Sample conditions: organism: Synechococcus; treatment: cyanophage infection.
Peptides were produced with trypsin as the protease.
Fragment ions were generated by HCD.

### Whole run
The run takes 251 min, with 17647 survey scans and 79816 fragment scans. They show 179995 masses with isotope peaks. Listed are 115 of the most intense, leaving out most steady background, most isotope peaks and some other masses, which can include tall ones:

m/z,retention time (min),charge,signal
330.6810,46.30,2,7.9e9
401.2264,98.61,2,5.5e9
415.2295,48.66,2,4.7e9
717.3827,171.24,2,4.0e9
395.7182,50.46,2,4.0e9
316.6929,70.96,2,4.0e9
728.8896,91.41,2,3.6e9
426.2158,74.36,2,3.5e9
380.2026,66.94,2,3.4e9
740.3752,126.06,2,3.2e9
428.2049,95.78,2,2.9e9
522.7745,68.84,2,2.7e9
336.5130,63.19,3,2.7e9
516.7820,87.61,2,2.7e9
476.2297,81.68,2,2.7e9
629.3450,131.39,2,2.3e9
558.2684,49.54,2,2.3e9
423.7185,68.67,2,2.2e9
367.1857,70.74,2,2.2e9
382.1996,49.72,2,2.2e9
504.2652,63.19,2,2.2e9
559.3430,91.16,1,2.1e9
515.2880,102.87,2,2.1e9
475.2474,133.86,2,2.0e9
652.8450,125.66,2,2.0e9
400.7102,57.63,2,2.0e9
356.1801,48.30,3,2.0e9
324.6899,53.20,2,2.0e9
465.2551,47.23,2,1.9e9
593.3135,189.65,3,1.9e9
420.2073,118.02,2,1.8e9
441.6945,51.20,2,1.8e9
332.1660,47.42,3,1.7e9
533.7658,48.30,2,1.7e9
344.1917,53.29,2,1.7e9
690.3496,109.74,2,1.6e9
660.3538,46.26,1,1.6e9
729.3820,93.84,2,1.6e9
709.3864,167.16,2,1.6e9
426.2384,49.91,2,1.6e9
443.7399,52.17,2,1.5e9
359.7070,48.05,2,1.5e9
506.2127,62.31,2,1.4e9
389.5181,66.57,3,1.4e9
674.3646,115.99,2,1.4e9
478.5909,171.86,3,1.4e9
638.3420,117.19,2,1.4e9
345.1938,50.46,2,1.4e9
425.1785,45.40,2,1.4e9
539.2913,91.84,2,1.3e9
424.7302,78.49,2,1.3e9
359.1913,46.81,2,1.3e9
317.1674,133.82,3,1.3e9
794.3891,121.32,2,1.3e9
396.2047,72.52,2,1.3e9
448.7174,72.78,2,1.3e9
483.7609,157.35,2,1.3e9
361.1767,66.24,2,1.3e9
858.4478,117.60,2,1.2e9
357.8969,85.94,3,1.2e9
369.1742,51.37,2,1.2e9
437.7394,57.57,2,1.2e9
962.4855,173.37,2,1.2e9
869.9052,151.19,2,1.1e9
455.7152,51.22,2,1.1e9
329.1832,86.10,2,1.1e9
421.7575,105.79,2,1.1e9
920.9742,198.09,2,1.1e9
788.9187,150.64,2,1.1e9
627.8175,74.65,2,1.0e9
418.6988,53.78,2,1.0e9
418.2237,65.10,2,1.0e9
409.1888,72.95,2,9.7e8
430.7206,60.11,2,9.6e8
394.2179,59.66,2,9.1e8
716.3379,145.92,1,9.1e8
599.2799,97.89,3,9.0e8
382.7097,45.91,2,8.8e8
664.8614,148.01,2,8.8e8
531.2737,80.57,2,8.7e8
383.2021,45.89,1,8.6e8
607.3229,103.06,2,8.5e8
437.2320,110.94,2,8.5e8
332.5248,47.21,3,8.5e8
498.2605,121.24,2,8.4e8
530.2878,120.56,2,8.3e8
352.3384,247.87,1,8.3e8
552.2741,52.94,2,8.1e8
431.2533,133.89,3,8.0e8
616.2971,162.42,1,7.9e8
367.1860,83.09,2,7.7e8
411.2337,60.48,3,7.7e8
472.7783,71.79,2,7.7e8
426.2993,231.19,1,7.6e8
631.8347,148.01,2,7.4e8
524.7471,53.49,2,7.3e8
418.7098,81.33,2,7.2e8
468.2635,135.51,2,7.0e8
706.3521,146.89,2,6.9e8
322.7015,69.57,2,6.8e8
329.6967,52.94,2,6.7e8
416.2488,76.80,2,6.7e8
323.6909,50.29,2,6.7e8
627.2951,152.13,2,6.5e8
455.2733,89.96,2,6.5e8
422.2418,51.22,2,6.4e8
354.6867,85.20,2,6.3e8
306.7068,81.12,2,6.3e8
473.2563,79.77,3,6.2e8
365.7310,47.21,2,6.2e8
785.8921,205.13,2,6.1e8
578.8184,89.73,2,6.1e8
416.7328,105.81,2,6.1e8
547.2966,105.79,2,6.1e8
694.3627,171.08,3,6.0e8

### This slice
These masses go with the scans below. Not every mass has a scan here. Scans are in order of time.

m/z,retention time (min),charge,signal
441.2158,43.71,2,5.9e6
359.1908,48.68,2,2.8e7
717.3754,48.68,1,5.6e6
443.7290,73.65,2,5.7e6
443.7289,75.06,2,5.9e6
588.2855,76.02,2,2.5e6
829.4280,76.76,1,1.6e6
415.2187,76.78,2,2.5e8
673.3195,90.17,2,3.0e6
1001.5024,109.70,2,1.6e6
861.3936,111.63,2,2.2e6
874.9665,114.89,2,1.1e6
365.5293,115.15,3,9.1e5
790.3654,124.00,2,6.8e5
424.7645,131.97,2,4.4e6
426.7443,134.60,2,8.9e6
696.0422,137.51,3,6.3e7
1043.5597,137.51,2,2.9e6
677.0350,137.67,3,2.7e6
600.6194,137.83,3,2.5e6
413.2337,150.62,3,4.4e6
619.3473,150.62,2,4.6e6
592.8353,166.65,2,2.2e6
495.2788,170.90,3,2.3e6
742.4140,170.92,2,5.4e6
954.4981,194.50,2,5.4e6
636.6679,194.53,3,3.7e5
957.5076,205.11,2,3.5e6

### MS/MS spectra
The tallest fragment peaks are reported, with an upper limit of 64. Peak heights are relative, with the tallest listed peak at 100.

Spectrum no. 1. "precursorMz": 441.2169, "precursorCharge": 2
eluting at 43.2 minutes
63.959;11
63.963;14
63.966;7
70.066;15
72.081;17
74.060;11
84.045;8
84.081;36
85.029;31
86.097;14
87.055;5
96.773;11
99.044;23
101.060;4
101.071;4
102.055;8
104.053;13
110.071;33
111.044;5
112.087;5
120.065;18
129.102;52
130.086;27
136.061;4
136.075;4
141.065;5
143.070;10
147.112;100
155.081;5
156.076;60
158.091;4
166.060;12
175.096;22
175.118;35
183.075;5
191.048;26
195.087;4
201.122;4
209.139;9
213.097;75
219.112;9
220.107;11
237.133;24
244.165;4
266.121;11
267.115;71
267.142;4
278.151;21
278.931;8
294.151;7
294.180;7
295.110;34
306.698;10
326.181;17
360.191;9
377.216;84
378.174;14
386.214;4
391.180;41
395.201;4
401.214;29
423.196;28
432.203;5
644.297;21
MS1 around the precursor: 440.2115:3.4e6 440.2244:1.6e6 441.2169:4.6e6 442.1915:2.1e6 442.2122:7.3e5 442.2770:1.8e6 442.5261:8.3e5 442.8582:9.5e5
Ion assignments:
175.118 → y1 +R
401.214 → y3 +PE
644.297 → y5 +QD
391.180 → y6^2+ +H
237.133 → b2 +VH
158.091 → y1-NH3
209.139 → a2
432.203 → precursor-NH3^2+
70.066 → immonium P
72.081 → immonium V
84.045 → immonium E-H2O
101.071 → immonium Q
102.055 → immonium E
110.071 → immonium H
112.087 → immonium R-NH3
Candidate sequences:
- VHQDPER as its M+1 isotope - high

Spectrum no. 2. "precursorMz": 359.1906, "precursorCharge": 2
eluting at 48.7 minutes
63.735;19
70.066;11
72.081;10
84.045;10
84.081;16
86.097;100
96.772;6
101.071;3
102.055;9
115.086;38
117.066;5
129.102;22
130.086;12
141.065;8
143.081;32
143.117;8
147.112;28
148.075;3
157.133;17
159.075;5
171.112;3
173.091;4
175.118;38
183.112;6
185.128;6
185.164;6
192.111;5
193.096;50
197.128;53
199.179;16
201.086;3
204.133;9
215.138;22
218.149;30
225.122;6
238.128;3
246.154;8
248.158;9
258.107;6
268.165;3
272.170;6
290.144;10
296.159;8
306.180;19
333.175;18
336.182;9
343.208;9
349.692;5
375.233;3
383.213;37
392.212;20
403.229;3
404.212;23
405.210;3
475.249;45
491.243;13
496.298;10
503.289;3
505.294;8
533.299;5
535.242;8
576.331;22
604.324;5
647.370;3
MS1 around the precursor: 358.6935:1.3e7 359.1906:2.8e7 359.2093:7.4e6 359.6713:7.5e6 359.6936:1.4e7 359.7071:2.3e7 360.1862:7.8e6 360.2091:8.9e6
Ion assignments:
147.112 → y1 +K
218.149 → y2 +A
333.175 → y3 +D
404.212 → y4 +A
475.249 → y5 +A
238.128 → y5^2+
129.102 → y1-H2O
130.086 → y1-NH3
225.122 → b2-H2O
296.159 → b3-H2O
102.055 → a1
215.138 → a2
258.107 → internal AAD
84.045 → immonium E-H2O
84.081 → immonium K-NH3
86.097 → immonium L/I
Candidate sequences:
- ELAADAK - very high
Probably co-isolated: AAAISTGK, 2+, precursor 359.71. Ions: b2 143.081, y2 204.133, y4 392.212, y5 505.294, y6 576.331, y7 647.370

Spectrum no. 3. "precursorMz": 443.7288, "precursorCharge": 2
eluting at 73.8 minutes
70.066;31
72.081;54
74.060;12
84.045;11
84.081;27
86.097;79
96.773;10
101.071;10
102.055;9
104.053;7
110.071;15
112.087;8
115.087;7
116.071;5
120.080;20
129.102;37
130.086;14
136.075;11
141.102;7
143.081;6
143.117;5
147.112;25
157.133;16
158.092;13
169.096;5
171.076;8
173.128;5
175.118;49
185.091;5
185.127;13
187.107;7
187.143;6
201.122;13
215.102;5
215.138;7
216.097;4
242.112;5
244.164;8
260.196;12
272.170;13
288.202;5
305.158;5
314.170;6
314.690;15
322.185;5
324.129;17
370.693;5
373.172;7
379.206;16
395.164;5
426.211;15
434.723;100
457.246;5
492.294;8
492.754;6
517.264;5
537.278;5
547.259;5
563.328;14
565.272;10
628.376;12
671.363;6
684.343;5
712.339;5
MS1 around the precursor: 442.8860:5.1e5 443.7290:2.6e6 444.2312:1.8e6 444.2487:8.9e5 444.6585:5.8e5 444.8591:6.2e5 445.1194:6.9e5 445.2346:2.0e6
Ion assignments:
175.118 → y1 +R
322.185 → y2 +F
492.294 → y4 +GL
563.328 → y5 +A
379.206 → y6^2+ +H[+57.0215]
324.129 → b2 +EH[+57.0215]
395.164 → b3 +A
565.272 → b5 +GL
712.339 → b6 +F
158.092 → y1-NH3
305.158 → y2-NH3
370.693 → y6-NH3^2+
547.259 → b5-H2O
102.055 → a1
537.278 → a5
684.343 → a6
434.723 → precursor-H2O^2+
84.045 → immonium E-H2O
86.097 → immonium L/I
110.071 → immonium H
112.087 → immonium R-NH3
120.080 → immonium F
Candidate sequences:
- EH[+57.0215]AGLFR - low

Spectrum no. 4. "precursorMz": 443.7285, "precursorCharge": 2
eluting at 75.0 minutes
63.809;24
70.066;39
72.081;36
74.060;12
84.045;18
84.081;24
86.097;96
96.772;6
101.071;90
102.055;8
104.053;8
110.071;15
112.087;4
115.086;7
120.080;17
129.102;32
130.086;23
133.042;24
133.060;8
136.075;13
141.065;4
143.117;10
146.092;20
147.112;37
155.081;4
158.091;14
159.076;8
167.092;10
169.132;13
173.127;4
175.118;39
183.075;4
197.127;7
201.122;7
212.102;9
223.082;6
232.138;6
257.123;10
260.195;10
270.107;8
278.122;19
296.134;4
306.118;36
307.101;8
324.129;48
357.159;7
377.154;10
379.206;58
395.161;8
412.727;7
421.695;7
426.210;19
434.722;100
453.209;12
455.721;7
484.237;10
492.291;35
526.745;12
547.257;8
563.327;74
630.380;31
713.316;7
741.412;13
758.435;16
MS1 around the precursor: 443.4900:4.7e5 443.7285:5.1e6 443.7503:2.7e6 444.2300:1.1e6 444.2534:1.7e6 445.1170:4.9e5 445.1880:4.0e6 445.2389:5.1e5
Ion assignments: nothing assigned
Candidate sequences: no peptide assigned

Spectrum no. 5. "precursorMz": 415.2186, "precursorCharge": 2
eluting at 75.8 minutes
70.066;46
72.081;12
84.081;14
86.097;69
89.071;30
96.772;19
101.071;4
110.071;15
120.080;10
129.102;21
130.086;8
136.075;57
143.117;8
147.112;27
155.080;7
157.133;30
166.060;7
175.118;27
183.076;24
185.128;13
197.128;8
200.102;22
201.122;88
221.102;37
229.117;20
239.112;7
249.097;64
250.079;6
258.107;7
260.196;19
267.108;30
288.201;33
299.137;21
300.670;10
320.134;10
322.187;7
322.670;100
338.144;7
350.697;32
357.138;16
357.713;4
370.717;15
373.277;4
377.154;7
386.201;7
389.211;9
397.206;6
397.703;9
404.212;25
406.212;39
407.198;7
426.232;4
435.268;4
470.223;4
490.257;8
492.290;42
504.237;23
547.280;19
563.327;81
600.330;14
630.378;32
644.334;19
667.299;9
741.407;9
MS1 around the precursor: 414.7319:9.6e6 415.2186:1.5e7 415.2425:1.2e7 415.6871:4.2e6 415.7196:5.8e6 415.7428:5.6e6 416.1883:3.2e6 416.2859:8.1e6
Ion assignments:
175.118 → y1 +R
322.187 → y2 +F
435.268 → y3 +L
492.290 → y4 +G
563.327 → y5 +A
350.697 → y6^2+ +H
267.108 → b2 +EH
338.144 → b3 +A
249.097 → b2-H2O
320.134 → b3-H2O
377.154 → b4-H2O
239.112 → a2
406.212 → precursor-H2O^2+
86.097 → immonium L/I
110.071 → immonium H
120.080 → immonium F
Candidate sequences:
- EHAGLFR - very high

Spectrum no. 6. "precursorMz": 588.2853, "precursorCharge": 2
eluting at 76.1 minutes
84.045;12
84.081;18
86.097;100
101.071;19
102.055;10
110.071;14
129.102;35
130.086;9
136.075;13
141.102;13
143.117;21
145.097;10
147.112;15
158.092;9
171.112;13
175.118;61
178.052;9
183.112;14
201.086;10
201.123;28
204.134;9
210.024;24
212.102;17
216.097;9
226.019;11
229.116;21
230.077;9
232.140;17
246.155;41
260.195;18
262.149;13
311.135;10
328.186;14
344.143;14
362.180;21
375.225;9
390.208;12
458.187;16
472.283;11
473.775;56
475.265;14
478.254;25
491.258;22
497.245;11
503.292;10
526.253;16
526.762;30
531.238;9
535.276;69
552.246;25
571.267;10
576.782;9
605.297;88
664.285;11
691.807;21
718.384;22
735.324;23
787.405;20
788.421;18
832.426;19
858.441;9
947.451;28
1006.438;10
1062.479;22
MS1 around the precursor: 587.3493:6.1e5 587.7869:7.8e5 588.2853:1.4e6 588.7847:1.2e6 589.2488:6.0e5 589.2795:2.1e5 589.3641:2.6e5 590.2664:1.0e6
Ion assignments:
175.118 → y1 +R
262.149 → y2 +S
390.208 → y3 +Q
491.258 → y4 +T
605.297 → y5 +N
718.384 → y6 +I
832.426 → y7 +N
947.451 → y8 +D
1062.479 → y9 +D
229.116 → b2 +LD
344.143 → b3 +D
458.187 → b4 +N
571.267 → b5 +I
158.092 → y1-NH3
201.123 → a2
84.045 → immonium Q-NH3
86.097 → immonium L/I
101.071 → immonium Q
Candidate sequences:
- LDDNINTQSR - very high

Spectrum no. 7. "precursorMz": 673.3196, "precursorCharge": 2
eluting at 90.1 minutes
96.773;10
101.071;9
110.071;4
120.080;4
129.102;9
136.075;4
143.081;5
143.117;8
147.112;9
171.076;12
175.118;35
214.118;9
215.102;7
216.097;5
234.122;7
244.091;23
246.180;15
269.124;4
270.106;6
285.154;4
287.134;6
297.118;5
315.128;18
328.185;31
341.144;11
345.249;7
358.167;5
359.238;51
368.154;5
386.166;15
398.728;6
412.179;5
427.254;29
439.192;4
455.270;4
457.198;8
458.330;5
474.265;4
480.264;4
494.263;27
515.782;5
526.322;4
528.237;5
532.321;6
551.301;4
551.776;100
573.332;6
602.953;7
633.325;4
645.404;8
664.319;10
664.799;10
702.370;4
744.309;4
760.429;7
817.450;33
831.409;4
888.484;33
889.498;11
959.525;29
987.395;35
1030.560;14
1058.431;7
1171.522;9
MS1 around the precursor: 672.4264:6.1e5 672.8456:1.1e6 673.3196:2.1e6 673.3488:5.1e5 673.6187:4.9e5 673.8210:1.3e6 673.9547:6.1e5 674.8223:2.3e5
Ion assignments:
175.118 → y1 +R
359.238 → y3 +AL
474.265 → y4 +D
573.332 → y5 +V
702.370 → y6 +E
831.409 → y7 +E
494.263 → y8^2+ +R
551.776 → y9^2+ +D
244.091 → b2 +[+57.0215]-AD
987.395 → b8
1058.431 → b9 +A
1171.522 → b10 +L
101.071 → a1
216.097 → a2
664.319 → precursor-H2O^2+
664.799 → precursor-NH3^2+
215.102 → internal VD
Candidate sequences:
- [+57.0215]-ADDREEVDALR - low
- AD[+57.0215]DREEVDALR - very low
Too few site-determining ions to place the modification firmly.

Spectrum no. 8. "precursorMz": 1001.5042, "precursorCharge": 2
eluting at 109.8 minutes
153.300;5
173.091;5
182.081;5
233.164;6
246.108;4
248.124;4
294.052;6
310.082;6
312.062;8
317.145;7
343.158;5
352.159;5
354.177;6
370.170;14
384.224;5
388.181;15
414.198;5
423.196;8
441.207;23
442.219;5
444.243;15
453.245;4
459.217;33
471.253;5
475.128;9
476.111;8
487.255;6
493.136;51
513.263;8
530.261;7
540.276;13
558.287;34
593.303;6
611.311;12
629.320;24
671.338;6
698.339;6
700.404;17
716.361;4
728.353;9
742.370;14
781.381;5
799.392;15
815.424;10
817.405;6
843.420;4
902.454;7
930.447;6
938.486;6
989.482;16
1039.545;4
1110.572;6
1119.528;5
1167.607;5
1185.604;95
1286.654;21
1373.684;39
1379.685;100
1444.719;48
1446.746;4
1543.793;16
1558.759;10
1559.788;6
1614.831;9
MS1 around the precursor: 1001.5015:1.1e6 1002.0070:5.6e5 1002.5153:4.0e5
Ion assignments:
248.124 → y3 +TAG
444.243 → y5 +PV
700.404 → y8 +GKA
815.424 → y9 +N[+0.9840]
902.454 → y10 +S
989.482 → y11 +S
1185.604 → y13 +PV
593.303 → y13^2+
1286.654 → y14 +T
1373.684 → y15 +S
1444.719 → y16 +A
1543.793 → y17 +V
1614.831 → y18 +A
246.108 → b3 +SSA
317.145 → b4 +A
388.181 → b5 +A
459.217 → b6 +A
558.287 → b7 +V
629.320 → b8 +A
716.361 → b9 +S
817.405 → b10 +T
1558.759 → b18
1167.607 → y13-H2O
370.170 → b5-H2O
441.207 → b6-H2O
540.276 → b7-H2O
611.311 → b8-H2O
698.339 → b9-H2O
799.392 → b10-H2O
173.091 → internal TA
Candidate sequences:
- SSAAAAVASTPVSSN[+0.9840]GKAPVTAG - very high

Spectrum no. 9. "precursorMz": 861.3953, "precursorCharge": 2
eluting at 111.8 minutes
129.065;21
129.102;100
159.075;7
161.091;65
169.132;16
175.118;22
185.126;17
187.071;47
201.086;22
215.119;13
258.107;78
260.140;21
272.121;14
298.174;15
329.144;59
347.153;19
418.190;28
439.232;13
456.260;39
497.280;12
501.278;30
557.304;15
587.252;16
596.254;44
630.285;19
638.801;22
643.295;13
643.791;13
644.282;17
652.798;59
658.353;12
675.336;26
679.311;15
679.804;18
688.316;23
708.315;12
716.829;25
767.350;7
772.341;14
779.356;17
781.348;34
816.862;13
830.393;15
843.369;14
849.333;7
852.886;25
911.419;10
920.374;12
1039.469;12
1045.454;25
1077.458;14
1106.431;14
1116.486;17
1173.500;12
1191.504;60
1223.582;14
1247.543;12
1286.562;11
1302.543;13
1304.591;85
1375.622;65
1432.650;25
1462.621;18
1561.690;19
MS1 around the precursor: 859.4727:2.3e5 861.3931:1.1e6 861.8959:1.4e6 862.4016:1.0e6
Ion assignments:
161.091 → y2 +AA
347.153 → y4 +GE
418.190 → y5 +A
1462.621 → y15
260.140 → b2 +KM
456.260 → b4 +PV
557.304 → b5 +T
658.353 → b6 +T
830.393 → b8 +GD
1077.458 → b10 +C[+57.0215]S
1191.504 → b11 +N
596.254 → b11^2+
1304.591 → b12 +I
652.798 → b12^2+
1375.622 → b13 +A
688.316 → b13^2+
1432.650 → b14 +G
716.829 → b14^2+
1561.690 → b15 +E
781.348 → b15^2+
816.862 → b16^2+ +A
272.121 → y3-H2O
329.144 → y4-H2O
439.232 → b4-NH3
1173.500 → b11-H2O
587.252 → b11-H2O^2+
1286.562 → b12-H2O
643.791 → b12-H2O^2+
644.282 → b12-NH3^2+
679.311 → b13-H2O^2+
679.804 → b13-NH3^2+
708.315 → b14-NH3^2+
772.341 → b15-H2O^2+
852.886 → precursor-NH3^2+
129.065 → internal AG
159.075 → internal TG
185.126 → internal IA
187.071 → internal GE
201.086 → internal EA
258.107 → internal AGE
298.174 → internal PVT
Candidate sequences:
- KMPVTTGDC[+57.0215]SNIAGEAA - very high

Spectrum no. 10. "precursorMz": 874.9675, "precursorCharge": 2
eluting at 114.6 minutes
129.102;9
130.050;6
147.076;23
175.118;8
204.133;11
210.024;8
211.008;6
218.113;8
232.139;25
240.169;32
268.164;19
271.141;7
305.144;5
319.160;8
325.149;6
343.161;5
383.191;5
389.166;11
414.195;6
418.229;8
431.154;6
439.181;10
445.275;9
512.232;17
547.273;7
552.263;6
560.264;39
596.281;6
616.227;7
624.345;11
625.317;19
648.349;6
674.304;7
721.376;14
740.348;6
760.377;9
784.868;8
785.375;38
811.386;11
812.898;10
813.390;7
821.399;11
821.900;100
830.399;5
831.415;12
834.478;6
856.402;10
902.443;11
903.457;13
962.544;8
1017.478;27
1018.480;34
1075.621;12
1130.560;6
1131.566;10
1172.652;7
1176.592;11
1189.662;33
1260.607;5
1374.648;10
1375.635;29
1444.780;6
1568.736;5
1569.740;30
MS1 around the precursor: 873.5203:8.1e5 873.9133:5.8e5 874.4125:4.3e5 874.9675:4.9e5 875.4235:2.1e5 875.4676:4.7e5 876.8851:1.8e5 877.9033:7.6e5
Ion assignments:
147.076 → y1 +Q
218.113 → y2 +A
305.144 → y3 +S
560.264 → y6 +PSA
674.304 → y7 +N
271.141 → b3 +AAQ
624.345 → b6 +KPQ
834.478 → b8 +PL
962.544 → b9 +Q
1075.621 → b10 +L
1189.662 → b11 +N
1444.780 → b14 +PSA
130.050 → y1-NH3
343.161 → internal PSAS
414.195 → internal PSASA
Candidate sequences:
- AAQKPQPLQLNPSASAQ - very high

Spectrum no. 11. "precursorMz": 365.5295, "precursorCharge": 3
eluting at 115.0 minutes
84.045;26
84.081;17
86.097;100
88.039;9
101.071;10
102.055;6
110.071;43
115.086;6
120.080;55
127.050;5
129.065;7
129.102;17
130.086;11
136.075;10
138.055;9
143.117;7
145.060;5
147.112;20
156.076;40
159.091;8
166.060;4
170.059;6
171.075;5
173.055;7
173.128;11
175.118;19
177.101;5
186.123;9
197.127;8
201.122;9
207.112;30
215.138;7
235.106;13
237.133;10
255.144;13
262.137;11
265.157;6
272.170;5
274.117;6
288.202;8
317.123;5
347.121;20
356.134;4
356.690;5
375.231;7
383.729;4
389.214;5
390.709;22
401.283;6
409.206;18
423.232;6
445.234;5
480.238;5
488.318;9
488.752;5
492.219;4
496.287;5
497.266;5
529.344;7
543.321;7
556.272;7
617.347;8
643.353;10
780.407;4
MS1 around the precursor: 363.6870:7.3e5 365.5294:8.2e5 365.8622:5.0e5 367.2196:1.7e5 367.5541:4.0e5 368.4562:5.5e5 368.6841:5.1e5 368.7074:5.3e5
Ion assignments:
156.076 → y1 +H
255.144 → y2 +V
496.287 → y4 +LQ
643.353 → y5 +F
780.407 → y6 +H
390.709 → y6^2+
497.266 → y8^2+ +NV
356.690 → b6^2+
237.133 → y2-H2O
488.752 → y8-NH3^2+
389.214 → internal FLQ
84.045 → immonium Q-NH3
86.097 → immonium L/I
101.071 → immonium Q
110.071 → immonium H
120.080 → immonium F
Candidate sequences:
- TNVHFLQVH - very high

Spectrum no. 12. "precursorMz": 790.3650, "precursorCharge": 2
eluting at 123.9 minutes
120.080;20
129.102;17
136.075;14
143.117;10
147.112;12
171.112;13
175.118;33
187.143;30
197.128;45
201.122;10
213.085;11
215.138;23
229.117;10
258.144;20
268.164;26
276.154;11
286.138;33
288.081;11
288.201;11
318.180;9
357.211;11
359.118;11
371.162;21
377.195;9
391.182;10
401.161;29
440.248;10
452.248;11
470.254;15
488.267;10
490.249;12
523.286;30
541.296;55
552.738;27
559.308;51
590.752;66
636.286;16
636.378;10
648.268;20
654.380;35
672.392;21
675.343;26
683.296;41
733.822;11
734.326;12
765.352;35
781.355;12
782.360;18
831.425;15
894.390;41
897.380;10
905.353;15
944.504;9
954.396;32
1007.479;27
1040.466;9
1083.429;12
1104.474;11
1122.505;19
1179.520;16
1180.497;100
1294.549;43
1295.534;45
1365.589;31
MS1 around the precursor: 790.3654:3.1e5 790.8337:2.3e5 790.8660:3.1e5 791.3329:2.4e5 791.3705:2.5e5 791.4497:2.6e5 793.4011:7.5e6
Ion assignments:
175.118 → y1 +R
377.195 → y3 +AM
765.352 → y7
894.390 → y8 +E
1007.479 → y9 +L
1122.505 → y10 +D
1179.520 → y11 +G
1294.549 → y12 +N[+0.9840]
1365.589 → y13 +A
683.296 → y13^2+
733.822 → y14^2+ +T
215.138 → b2 +IT
197.128 → b2-H2O
268.164 → b3-H2O
187.143 → a2
781.355 → precursor-H2O^2+
286.138 → internal GDL
288.081 → internal N[+0.9840]GD
359.118 → internal AN[+0.9840]GD
734.326 → y14^2+ isotope
Candidate sequences:
- ITAN[+0.9840]GDLEETSAAMR - high

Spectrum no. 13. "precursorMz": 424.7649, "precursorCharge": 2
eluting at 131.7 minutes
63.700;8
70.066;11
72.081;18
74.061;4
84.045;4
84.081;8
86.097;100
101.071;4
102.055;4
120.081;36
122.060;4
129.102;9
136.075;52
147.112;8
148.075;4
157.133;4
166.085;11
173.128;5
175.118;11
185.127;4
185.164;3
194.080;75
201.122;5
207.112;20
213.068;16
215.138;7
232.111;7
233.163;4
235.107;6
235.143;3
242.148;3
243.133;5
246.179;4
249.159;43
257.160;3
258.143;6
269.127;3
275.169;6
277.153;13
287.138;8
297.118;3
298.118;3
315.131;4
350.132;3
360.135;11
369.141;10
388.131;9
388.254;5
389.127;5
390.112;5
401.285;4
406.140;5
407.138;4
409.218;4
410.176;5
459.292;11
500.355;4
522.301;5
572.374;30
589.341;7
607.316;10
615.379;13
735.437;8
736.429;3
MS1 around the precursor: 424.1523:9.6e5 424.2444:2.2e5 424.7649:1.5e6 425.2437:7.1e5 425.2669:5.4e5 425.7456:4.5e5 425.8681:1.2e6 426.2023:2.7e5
Ion assignments:
147.112 → y1 +K
275.169 → y3 +AG
388.254 → y4 +L
572.374 → y6 +AL
735.437 → y7 +Y
277.153 → b2 +LY
129.102 → y1-H2O
257.160 → y3-H2O
258.143 → y3-NH3
249.159 → a2
242.148 → internal LAG
84.081 → immonium K-NH3
86.097 → immonium L/I
136.075 → immonium Y
Candidate sequences:
- LYALLAGK - low

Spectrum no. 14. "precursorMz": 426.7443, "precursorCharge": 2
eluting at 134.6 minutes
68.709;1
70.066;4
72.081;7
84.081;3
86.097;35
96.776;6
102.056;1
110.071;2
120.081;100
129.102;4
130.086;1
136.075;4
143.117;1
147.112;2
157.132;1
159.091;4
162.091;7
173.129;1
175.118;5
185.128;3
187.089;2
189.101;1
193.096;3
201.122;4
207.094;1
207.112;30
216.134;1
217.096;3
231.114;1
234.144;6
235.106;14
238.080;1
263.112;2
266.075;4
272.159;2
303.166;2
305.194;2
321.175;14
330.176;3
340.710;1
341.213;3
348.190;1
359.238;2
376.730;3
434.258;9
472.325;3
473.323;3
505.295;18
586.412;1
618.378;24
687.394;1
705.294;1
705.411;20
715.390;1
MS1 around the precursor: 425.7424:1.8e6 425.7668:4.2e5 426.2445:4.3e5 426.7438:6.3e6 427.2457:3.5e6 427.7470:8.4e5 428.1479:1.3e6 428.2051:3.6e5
Ion assignments:
147.112 → y1 +K
234.144 → y2 +S
321.175 → y3 +S
434.258 → y4 +L
505.295 → y5 +A
618.378 → y6 +L
705.411 → y7 +S
235.106 → b2 +FS
348.190 → b3 +L
129.102 → y1-H2O
130.086 → y1-NH3
216.134 → y2-H2O
303.166 → y3-H2O
687.394 → y7-H2O
217.096 → b2-H2O
330.176 → b3-H2O
207.112 → a2
157.132 → internal LA-CO
173.129 → internal SL-CO
185.128 → internal LA
201.122 → internal SL
272.159 → internal SLA
84.081 → immonium K-NH3
86.097 → immonium L/I
120.081 → immonium F
Candidate sequences:
- FSLALSSK - very high

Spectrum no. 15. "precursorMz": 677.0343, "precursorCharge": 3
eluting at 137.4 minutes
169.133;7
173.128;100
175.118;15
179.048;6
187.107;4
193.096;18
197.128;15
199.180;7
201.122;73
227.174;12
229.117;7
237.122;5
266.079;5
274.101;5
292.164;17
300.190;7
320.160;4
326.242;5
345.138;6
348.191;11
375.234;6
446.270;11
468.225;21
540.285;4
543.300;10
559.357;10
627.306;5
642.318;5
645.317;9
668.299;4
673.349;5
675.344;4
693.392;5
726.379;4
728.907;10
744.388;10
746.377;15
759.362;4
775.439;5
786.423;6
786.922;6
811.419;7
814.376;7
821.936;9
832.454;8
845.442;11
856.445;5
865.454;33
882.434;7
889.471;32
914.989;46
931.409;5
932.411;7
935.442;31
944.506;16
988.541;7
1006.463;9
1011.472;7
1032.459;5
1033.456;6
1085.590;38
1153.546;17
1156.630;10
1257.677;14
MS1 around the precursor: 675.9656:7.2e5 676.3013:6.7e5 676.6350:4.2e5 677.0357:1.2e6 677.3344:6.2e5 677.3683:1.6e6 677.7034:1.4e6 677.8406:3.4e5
Ion assignments:
175.118 → y1 +R
375.234 → y3 +SL
446.270 → y4 +A
559.357 → y5 +L
775.439 → y7 +SE
832.454 → y8 +G
889.471 → y9 +G
988.541 → y10 +V
1085.590 → y11 +P
543.300 → y11^2+
1156.630 → y12 +A
1257.677 → y13 +T
693.392 → y14^2+ +K
728.907 → y15^2+ +A
786.423 → y16^2+ +D
821.936 → y17^2+ +A
865.454 → y18^2+ +S
914.989 → y19^2+ +V
201.122 → b2 +TV
300.190 → b3 +V
944.506 → b10
856.445 → b9-NH3
173.128 → a2
169.133 → internal PV-CO
187.107 → internal VS
197.128 → internal PV
274.101 → internal SAD
345.138 → internal SADA
786.922 → y16^2+ isotope
Candidate sequences:
- TVVSADAKTAPVGGSELASLR - very high

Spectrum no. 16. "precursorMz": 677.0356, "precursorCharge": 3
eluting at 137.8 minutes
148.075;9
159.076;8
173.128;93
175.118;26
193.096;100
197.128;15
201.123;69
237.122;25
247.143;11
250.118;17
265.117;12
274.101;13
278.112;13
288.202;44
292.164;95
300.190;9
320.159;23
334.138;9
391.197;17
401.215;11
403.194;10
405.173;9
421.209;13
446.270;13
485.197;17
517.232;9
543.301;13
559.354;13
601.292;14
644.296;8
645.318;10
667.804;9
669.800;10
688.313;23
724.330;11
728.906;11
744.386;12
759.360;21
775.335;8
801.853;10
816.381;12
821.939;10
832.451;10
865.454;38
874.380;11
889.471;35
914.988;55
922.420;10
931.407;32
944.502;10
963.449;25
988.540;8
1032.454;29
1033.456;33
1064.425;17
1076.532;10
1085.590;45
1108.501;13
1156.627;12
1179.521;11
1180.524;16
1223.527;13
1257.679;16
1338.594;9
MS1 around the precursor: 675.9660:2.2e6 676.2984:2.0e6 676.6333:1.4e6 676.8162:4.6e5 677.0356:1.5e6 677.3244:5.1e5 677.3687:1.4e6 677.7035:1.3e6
The same precursor as scan 15 and at about the same time. The peaks in common include scan 15's y11, y11^2+, y12, y13, y15^2+, y17^2+, y18^2+ and y19^2+.
Ion assignments:
175.118 → y1 +R
288.202 → y2 +L
446.270 → y4 +AS
559.354 → y5 +L
832.451 → y8 +GSE
889.471 → y9 +G
988.540 → y10 +V
1085.590 → y11 +P
543.301 → y11^2+
1156.627 → y12 +A
1257.679 → y13 +T
728.906 → y15^2+ +AK
821.939 → y17^2+ +AD
865.454 → y18^2+ +S
914.988 → y19^2+ +V
201.123 → b2 +TV
300.190 → b3 +V
944.502 → b10
173.128 → a2
274.101 → internal SAD
Candidate sequences:
- TVVSADAKTAPVGGSELASLR - very high

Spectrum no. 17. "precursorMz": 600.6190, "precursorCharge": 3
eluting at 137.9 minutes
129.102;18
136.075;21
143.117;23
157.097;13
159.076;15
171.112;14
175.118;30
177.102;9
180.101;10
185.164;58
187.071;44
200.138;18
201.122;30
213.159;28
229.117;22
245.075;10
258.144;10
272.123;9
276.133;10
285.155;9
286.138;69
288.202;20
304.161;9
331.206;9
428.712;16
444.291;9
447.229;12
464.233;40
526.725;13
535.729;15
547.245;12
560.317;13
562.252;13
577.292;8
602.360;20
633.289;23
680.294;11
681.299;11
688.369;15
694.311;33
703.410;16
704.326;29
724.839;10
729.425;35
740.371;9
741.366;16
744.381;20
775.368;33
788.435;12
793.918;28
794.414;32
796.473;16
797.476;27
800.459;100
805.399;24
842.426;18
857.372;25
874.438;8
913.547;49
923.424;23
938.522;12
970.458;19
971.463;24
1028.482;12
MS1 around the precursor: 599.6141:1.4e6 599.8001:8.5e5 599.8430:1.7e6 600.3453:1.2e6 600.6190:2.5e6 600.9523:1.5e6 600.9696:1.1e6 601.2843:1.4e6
Ion assignments: nothing assigned
Candidate sequences: none found

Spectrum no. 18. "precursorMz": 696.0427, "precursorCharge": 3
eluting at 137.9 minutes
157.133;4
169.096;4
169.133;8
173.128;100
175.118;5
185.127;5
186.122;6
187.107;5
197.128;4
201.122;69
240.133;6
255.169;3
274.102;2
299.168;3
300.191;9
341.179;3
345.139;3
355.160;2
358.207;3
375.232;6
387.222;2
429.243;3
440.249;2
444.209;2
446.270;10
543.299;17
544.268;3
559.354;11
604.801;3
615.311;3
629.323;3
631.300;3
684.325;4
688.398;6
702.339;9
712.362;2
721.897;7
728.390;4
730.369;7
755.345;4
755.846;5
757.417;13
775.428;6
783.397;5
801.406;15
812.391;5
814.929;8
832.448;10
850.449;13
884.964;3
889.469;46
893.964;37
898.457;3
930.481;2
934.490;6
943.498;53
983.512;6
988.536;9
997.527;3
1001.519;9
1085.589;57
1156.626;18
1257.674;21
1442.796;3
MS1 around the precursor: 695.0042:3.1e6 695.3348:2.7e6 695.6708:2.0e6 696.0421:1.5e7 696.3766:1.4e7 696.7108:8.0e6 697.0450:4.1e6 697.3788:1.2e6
Relative to scan 16, this peptide measures about 57.02 Da heavier. The peaks in common include that scan's y5, y8, y9, y10, y11, y11^2+, y12 and y13. Moved by the same mass, divided by the ion's charge: scan 16's b10 to 1001.519, y15^2+ to 757.417, y17^2+ to 850.449, y18^2+ to 893.964, y19^2+ to 943.498.
Ion assignments:
175.118 → y1 +R
375.232 → y3 +SL
446.270 → y4 +A
559.354 → y5 +L
688.398 → y6 +E
775.428 → y7 +S
832.448 → y8 +G
889.469 → y9 +G
988.536 → y10 +V
1085.589 → y11 +P
543.299 → y11^2+
1156.626 → y12 +A
1257.674 → y13 +T
1442.796 → y14 +K[+57.0215]
721.897 → y14^2+
757.417 → y15^2+ +A
814.929 → y16^2+ +D
850.449 → y17^2+ +A
893.964 → y18^2+ +S
943.498 → y19^2+ +V
201.122 → b2 +TV
300.191 → b3 +V
387.222 → b4 +S
930.481 → b9
1001.519 → b10 +A
358.207 → y3-NH3
429.243 → y4-NH3
884.964 → y18-H2O^2+
934.490 → y19-H2O^2+
440.249 → b5-H2O
983.512 → b10-H2O
173.128 → a2
157.133 → internal LA-CO
169.096 → internal AP
169.133 → internal PV-CO
185.127 → internal LA
187.107 → internal VS
197.128 → internal PV
274.102 → internal SAD
345.139 → internal SADA
Candidate sequences:
- TVVSADAK[+57.0215]TAPVGGSELASLR - high

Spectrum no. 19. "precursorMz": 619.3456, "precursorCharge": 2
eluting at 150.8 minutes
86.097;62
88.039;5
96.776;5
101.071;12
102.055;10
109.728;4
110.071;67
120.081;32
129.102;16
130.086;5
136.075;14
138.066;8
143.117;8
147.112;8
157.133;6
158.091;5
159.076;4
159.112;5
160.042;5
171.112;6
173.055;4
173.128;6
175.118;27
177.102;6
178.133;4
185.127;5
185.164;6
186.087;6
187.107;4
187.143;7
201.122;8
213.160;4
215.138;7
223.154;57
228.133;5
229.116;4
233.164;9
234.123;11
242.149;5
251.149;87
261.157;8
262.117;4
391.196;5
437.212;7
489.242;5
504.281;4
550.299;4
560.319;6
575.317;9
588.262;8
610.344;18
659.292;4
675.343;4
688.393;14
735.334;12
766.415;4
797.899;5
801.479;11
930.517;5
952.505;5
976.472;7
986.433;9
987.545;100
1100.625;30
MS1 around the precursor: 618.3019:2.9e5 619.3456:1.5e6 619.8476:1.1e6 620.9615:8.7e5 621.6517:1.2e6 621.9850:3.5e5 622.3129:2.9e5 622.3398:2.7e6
Ion assignments:
175.118 → y1 +R
391.196 → y3 +SE
504.281 → y4 +L
575.317 → y5 +A
688.393 → y6 +L
801.479 → y7 +L
930.517 → y8 +E
987.545 → y9 +G
1100.625 → y10 +L
251.149 → b2 +HL
437.212 → b4 +GE
550.299 → b5 +L
158.091 → y1-NH3
223.154 → a2
610.344 → precursor-H2O^2+
143.117 → internal LG-CO
157.133 → internal LA-CO
171.112 → internal LG
173.128 → internal LS-CO
185.127 → internal LA
201.122 → internal LS
86.097 → immonium L/I
102.055 → immonium E
110.071 → immonium H
Candidate sequences:
- HLGELLALSER - very high

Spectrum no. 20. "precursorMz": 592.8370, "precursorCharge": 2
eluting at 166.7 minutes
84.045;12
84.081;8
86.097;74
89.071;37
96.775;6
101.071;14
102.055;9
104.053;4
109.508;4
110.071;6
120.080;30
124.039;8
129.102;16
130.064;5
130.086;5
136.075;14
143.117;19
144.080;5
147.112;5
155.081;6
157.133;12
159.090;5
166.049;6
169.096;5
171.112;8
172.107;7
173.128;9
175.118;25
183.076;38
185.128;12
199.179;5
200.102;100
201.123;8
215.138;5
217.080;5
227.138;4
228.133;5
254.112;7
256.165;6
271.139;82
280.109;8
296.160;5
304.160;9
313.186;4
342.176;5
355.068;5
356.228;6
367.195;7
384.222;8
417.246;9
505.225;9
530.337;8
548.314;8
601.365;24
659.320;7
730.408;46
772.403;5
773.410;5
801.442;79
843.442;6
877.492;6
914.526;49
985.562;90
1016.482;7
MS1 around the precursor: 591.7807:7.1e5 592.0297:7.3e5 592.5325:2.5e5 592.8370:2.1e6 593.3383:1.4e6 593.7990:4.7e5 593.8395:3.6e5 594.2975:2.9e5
Ion assignments:
175.118 → y1 +R
304.160 → y2 +E
417.246 → y3 +L
601.365 → y5 +AL
730.408 → y6 +E
801.442 → y7 +A
914.526 → y8 +L
985.562 → y9 +A
200.102 → b2 +AQ
271.139 → b3 +A
384.222 → b4 +L
548.314 → y10-H2O^2+
183.076 → b2-NH3
254.112 → b3-NH3
367.195 → b4-NH3
172.107 → a2
356.228 → a4
157.133 → internal AL-CO
185.128 → internal AL
256.165 → internal ALA
313.186 → internal QAL
84.045 → immonium E-H2O
86.097 → immonium L/I
101.071 → immonium Q
102.055 → immonium E
Candidate sequences:
- AQALAEALLER - very high

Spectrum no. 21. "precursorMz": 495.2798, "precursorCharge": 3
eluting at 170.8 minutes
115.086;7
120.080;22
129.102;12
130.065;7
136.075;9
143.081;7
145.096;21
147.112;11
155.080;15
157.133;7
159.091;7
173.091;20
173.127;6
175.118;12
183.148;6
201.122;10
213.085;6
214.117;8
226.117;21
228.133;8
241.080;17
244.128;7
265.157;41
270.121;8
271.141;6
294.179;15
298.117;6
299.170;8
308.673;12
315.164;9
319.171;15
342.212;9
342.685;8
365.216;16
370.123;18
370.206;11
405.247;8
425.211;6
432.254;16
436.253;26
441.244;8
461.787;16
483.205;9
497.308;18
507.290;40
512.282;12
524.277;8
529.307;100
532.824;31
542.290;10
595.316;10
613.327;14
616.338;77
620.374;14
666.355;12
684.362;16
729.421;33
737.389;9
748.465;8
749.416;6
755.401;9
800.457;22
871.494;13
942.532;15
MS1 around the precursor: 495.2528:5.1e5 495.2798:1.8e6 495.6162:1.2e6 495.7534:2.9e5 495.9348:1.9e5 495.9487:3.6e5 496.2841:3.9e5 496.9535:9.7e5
Ion assignments:
175.118 → y1 +R
319.171 → y3 +SG
432.254 → y4 +L
529.307 → y5 +P
265.157 → y5^2+
616.338 → y6 +S
308.673 → y6^2+
729.421 → y7 +L
365.216 → y7^2+
800.457 → y8 +A
871.494 → y9 +A
436.253 → y9^2+
942.532 → y10 +A
173.091 → b2 +AT
244.128 → b3 +A
315.164 → b4 +A
542.290 → b7 +AGV
613.327 → b8 +A
684.362 → b9 +A
755.401 → b10 +A
512.282 → y5-NH3
155.080 → b2-H2O
226.117 → b3-H2O
425.211 → b6-H2O
524.277 → b7-H2O
595.316 → b8-H2O
666.355 → b9-H2O
737.389 → b10-H2O
145.096 → a2
115.086 → internal AA-CO
143.081 → internal AA
173.127 → internal LS-CO
201.122 → internal LS
214.117 → internal AAA
228.133 → internal AGV
271.141 → internal AAAG
299.170 → internal AAGV
Candidate sequences:
- ATAAAGVAAALSPLSGR - very high

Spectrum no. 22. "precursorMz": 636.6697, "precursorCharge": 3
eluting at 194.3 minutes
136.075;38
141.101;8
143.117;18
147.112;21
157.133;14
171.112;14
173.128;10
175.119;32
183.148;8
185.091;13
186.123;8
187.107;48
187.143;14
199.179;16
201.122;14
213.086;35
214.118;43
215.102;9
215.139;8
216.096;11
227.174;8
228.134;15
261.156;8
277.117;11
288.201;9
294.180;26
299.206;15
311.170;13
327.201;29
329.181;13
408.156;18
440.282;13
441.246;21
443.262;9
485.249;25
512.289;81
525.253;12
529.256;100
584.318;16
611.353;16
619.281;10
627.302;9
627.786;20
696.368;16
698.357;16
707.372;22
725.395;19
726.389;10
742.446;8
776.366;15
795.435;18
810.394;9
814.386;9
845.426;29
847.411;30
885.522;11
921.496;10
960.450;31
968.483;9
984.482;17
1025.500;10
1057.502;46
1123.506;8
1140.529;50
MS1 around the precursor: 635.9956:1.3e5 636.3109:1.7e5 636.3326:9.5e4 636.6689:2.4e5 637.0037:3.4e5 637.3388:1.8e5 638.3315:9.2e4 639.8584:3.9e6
Ion assignments:
147.112 → y1 +K
294.180 → y2 +F
441.246 → y3 +F
512.289 → y4 +A
611.353 → y5 +V
725.395 → y6 +N
968.483 → y8 +DQ
1025.500 → y9 +G
1140.529 → y10 +N[+0.9840]
214.118 → b3 +GGV
327.201 → b4 +I
440.282 → b5 +I
1123.506 → y10-NH3
186.123 → a3
299.206 → a4
311.170 → internal INT-H2O
329.181 → internal INT
Candidate sequences:
- GGVIINTLN[+0.9840]GDQNVAFFK - high

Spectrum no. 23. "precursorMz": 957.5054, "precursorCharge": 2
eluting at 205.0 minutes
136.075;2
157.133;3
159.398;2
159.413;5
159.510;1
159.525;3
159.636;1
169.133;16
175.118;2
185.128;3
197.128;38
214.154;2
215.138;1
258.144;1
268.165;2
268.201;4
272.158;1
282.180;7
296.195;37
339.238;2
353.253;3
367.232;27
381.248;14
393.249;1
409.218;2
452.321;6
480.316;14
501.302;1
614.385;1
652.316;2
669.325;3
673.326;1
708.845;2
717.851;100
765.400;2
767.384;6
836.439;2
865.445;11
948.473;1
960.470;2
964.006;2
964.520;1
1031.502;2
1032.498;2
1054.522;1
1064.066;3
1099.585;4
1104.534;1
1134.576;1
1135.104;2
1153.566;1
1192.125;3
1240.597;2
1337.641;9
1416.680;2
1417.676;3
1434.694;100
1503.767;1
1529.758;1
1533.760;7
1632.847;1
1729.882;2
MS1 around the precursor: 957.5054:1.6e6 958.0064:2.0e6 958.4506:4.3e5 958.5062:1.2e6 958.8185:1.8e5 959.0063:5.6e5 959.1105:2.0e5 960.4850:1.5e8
Ion assignments:
175.118 → y1 +R
409.218 → y3 +SF
652.316 → y5 +GW
765.400 → y6 +L
836.439 → y7 +A
1153.566 → y10 +STE
1240.597 → y11 +S
1337.641 → y12 +P
669.325 → y12^2+
1434.694 → y13 +P
717.851 → y13^2+
1533.760 → y14 +V
767.384 → y14^2+
1729.882 → y16 +PV
865.445 → y16^2+
185.128 → b2 +AI
282.180 → b3 +P
381.248 → b4 +V
480.316 → b5 +V
1416.680 → y13-H2O
1417.676 → y13-NH3
708.845 → y13-H2O^2+
157.133 → a2
353.253 → a4
452.321 → a5
169.133 → internal PV-CO
197.128 → internal PV
296.195 → internal PVV
393.249 → internal PVVP
Candidate sequences:
- AIPVVPPSSTEALGWSFR - very high

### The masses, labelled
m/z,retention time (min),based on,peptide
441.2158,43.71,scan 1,VHQDPER as its M+1 isotope
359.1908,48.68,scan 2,ELAADAK
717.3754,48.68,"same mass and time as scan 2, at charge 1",ELAADAK
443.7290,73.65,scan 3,EH[+57.0215]AGLFR (uncertain)
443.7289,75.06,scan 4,no label
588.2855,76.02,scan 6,LDDNINTQSR
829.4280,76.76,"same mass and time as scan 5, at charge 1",EHAGLFR
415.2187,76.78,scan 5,EHAGLFR
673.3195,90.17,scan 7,[+57.0215]-ADDREEVDALR (only a guess)
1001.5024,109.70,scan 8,SSAAAAVASTPVSSN[+0.9840]GKAPVTAG
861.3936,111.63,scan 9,KMPVTTGDC[+57.0215]SNIAGEAA
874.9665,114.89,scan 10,AAQKPQPLQLNPSASAQ
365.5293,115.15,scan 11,TNVHFLQVH
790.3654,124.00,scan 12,ITAN[+0.9840]GDLEETSAAMR
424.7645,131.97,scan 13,LYALLAGK (uncertain)
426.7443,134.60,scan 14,FSLALSSK
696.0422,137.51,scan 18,TVVSADAK[+57.0215]TAPVGGSELASLR
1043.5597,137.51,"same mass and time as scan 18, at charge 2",TVVSADAK[+57.0215]TAPVGGSELASLR
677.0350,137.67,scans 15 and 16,TVVSADAKTAPVGGSELASLR
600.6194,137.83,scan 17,no label
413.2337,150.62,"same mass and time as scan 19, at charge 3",HLGELLALSER
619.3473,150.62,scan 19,HLGELLALSER
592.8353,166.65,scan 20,AQALAEALLER
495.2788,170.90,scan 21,ATAAAGVAAALSPLSGR
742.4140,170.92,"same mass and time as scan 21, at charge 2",ATAAAGVAAALSPLSGR
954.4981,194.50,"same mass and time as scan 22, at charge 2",GGVIINTLN[+0.9840]GDQNVAFFK
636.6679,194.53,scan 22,GGVIINTLN[+0.9840]GDQNVAFFK
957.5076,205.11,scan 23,AIPVVPPSSTEALGWSFR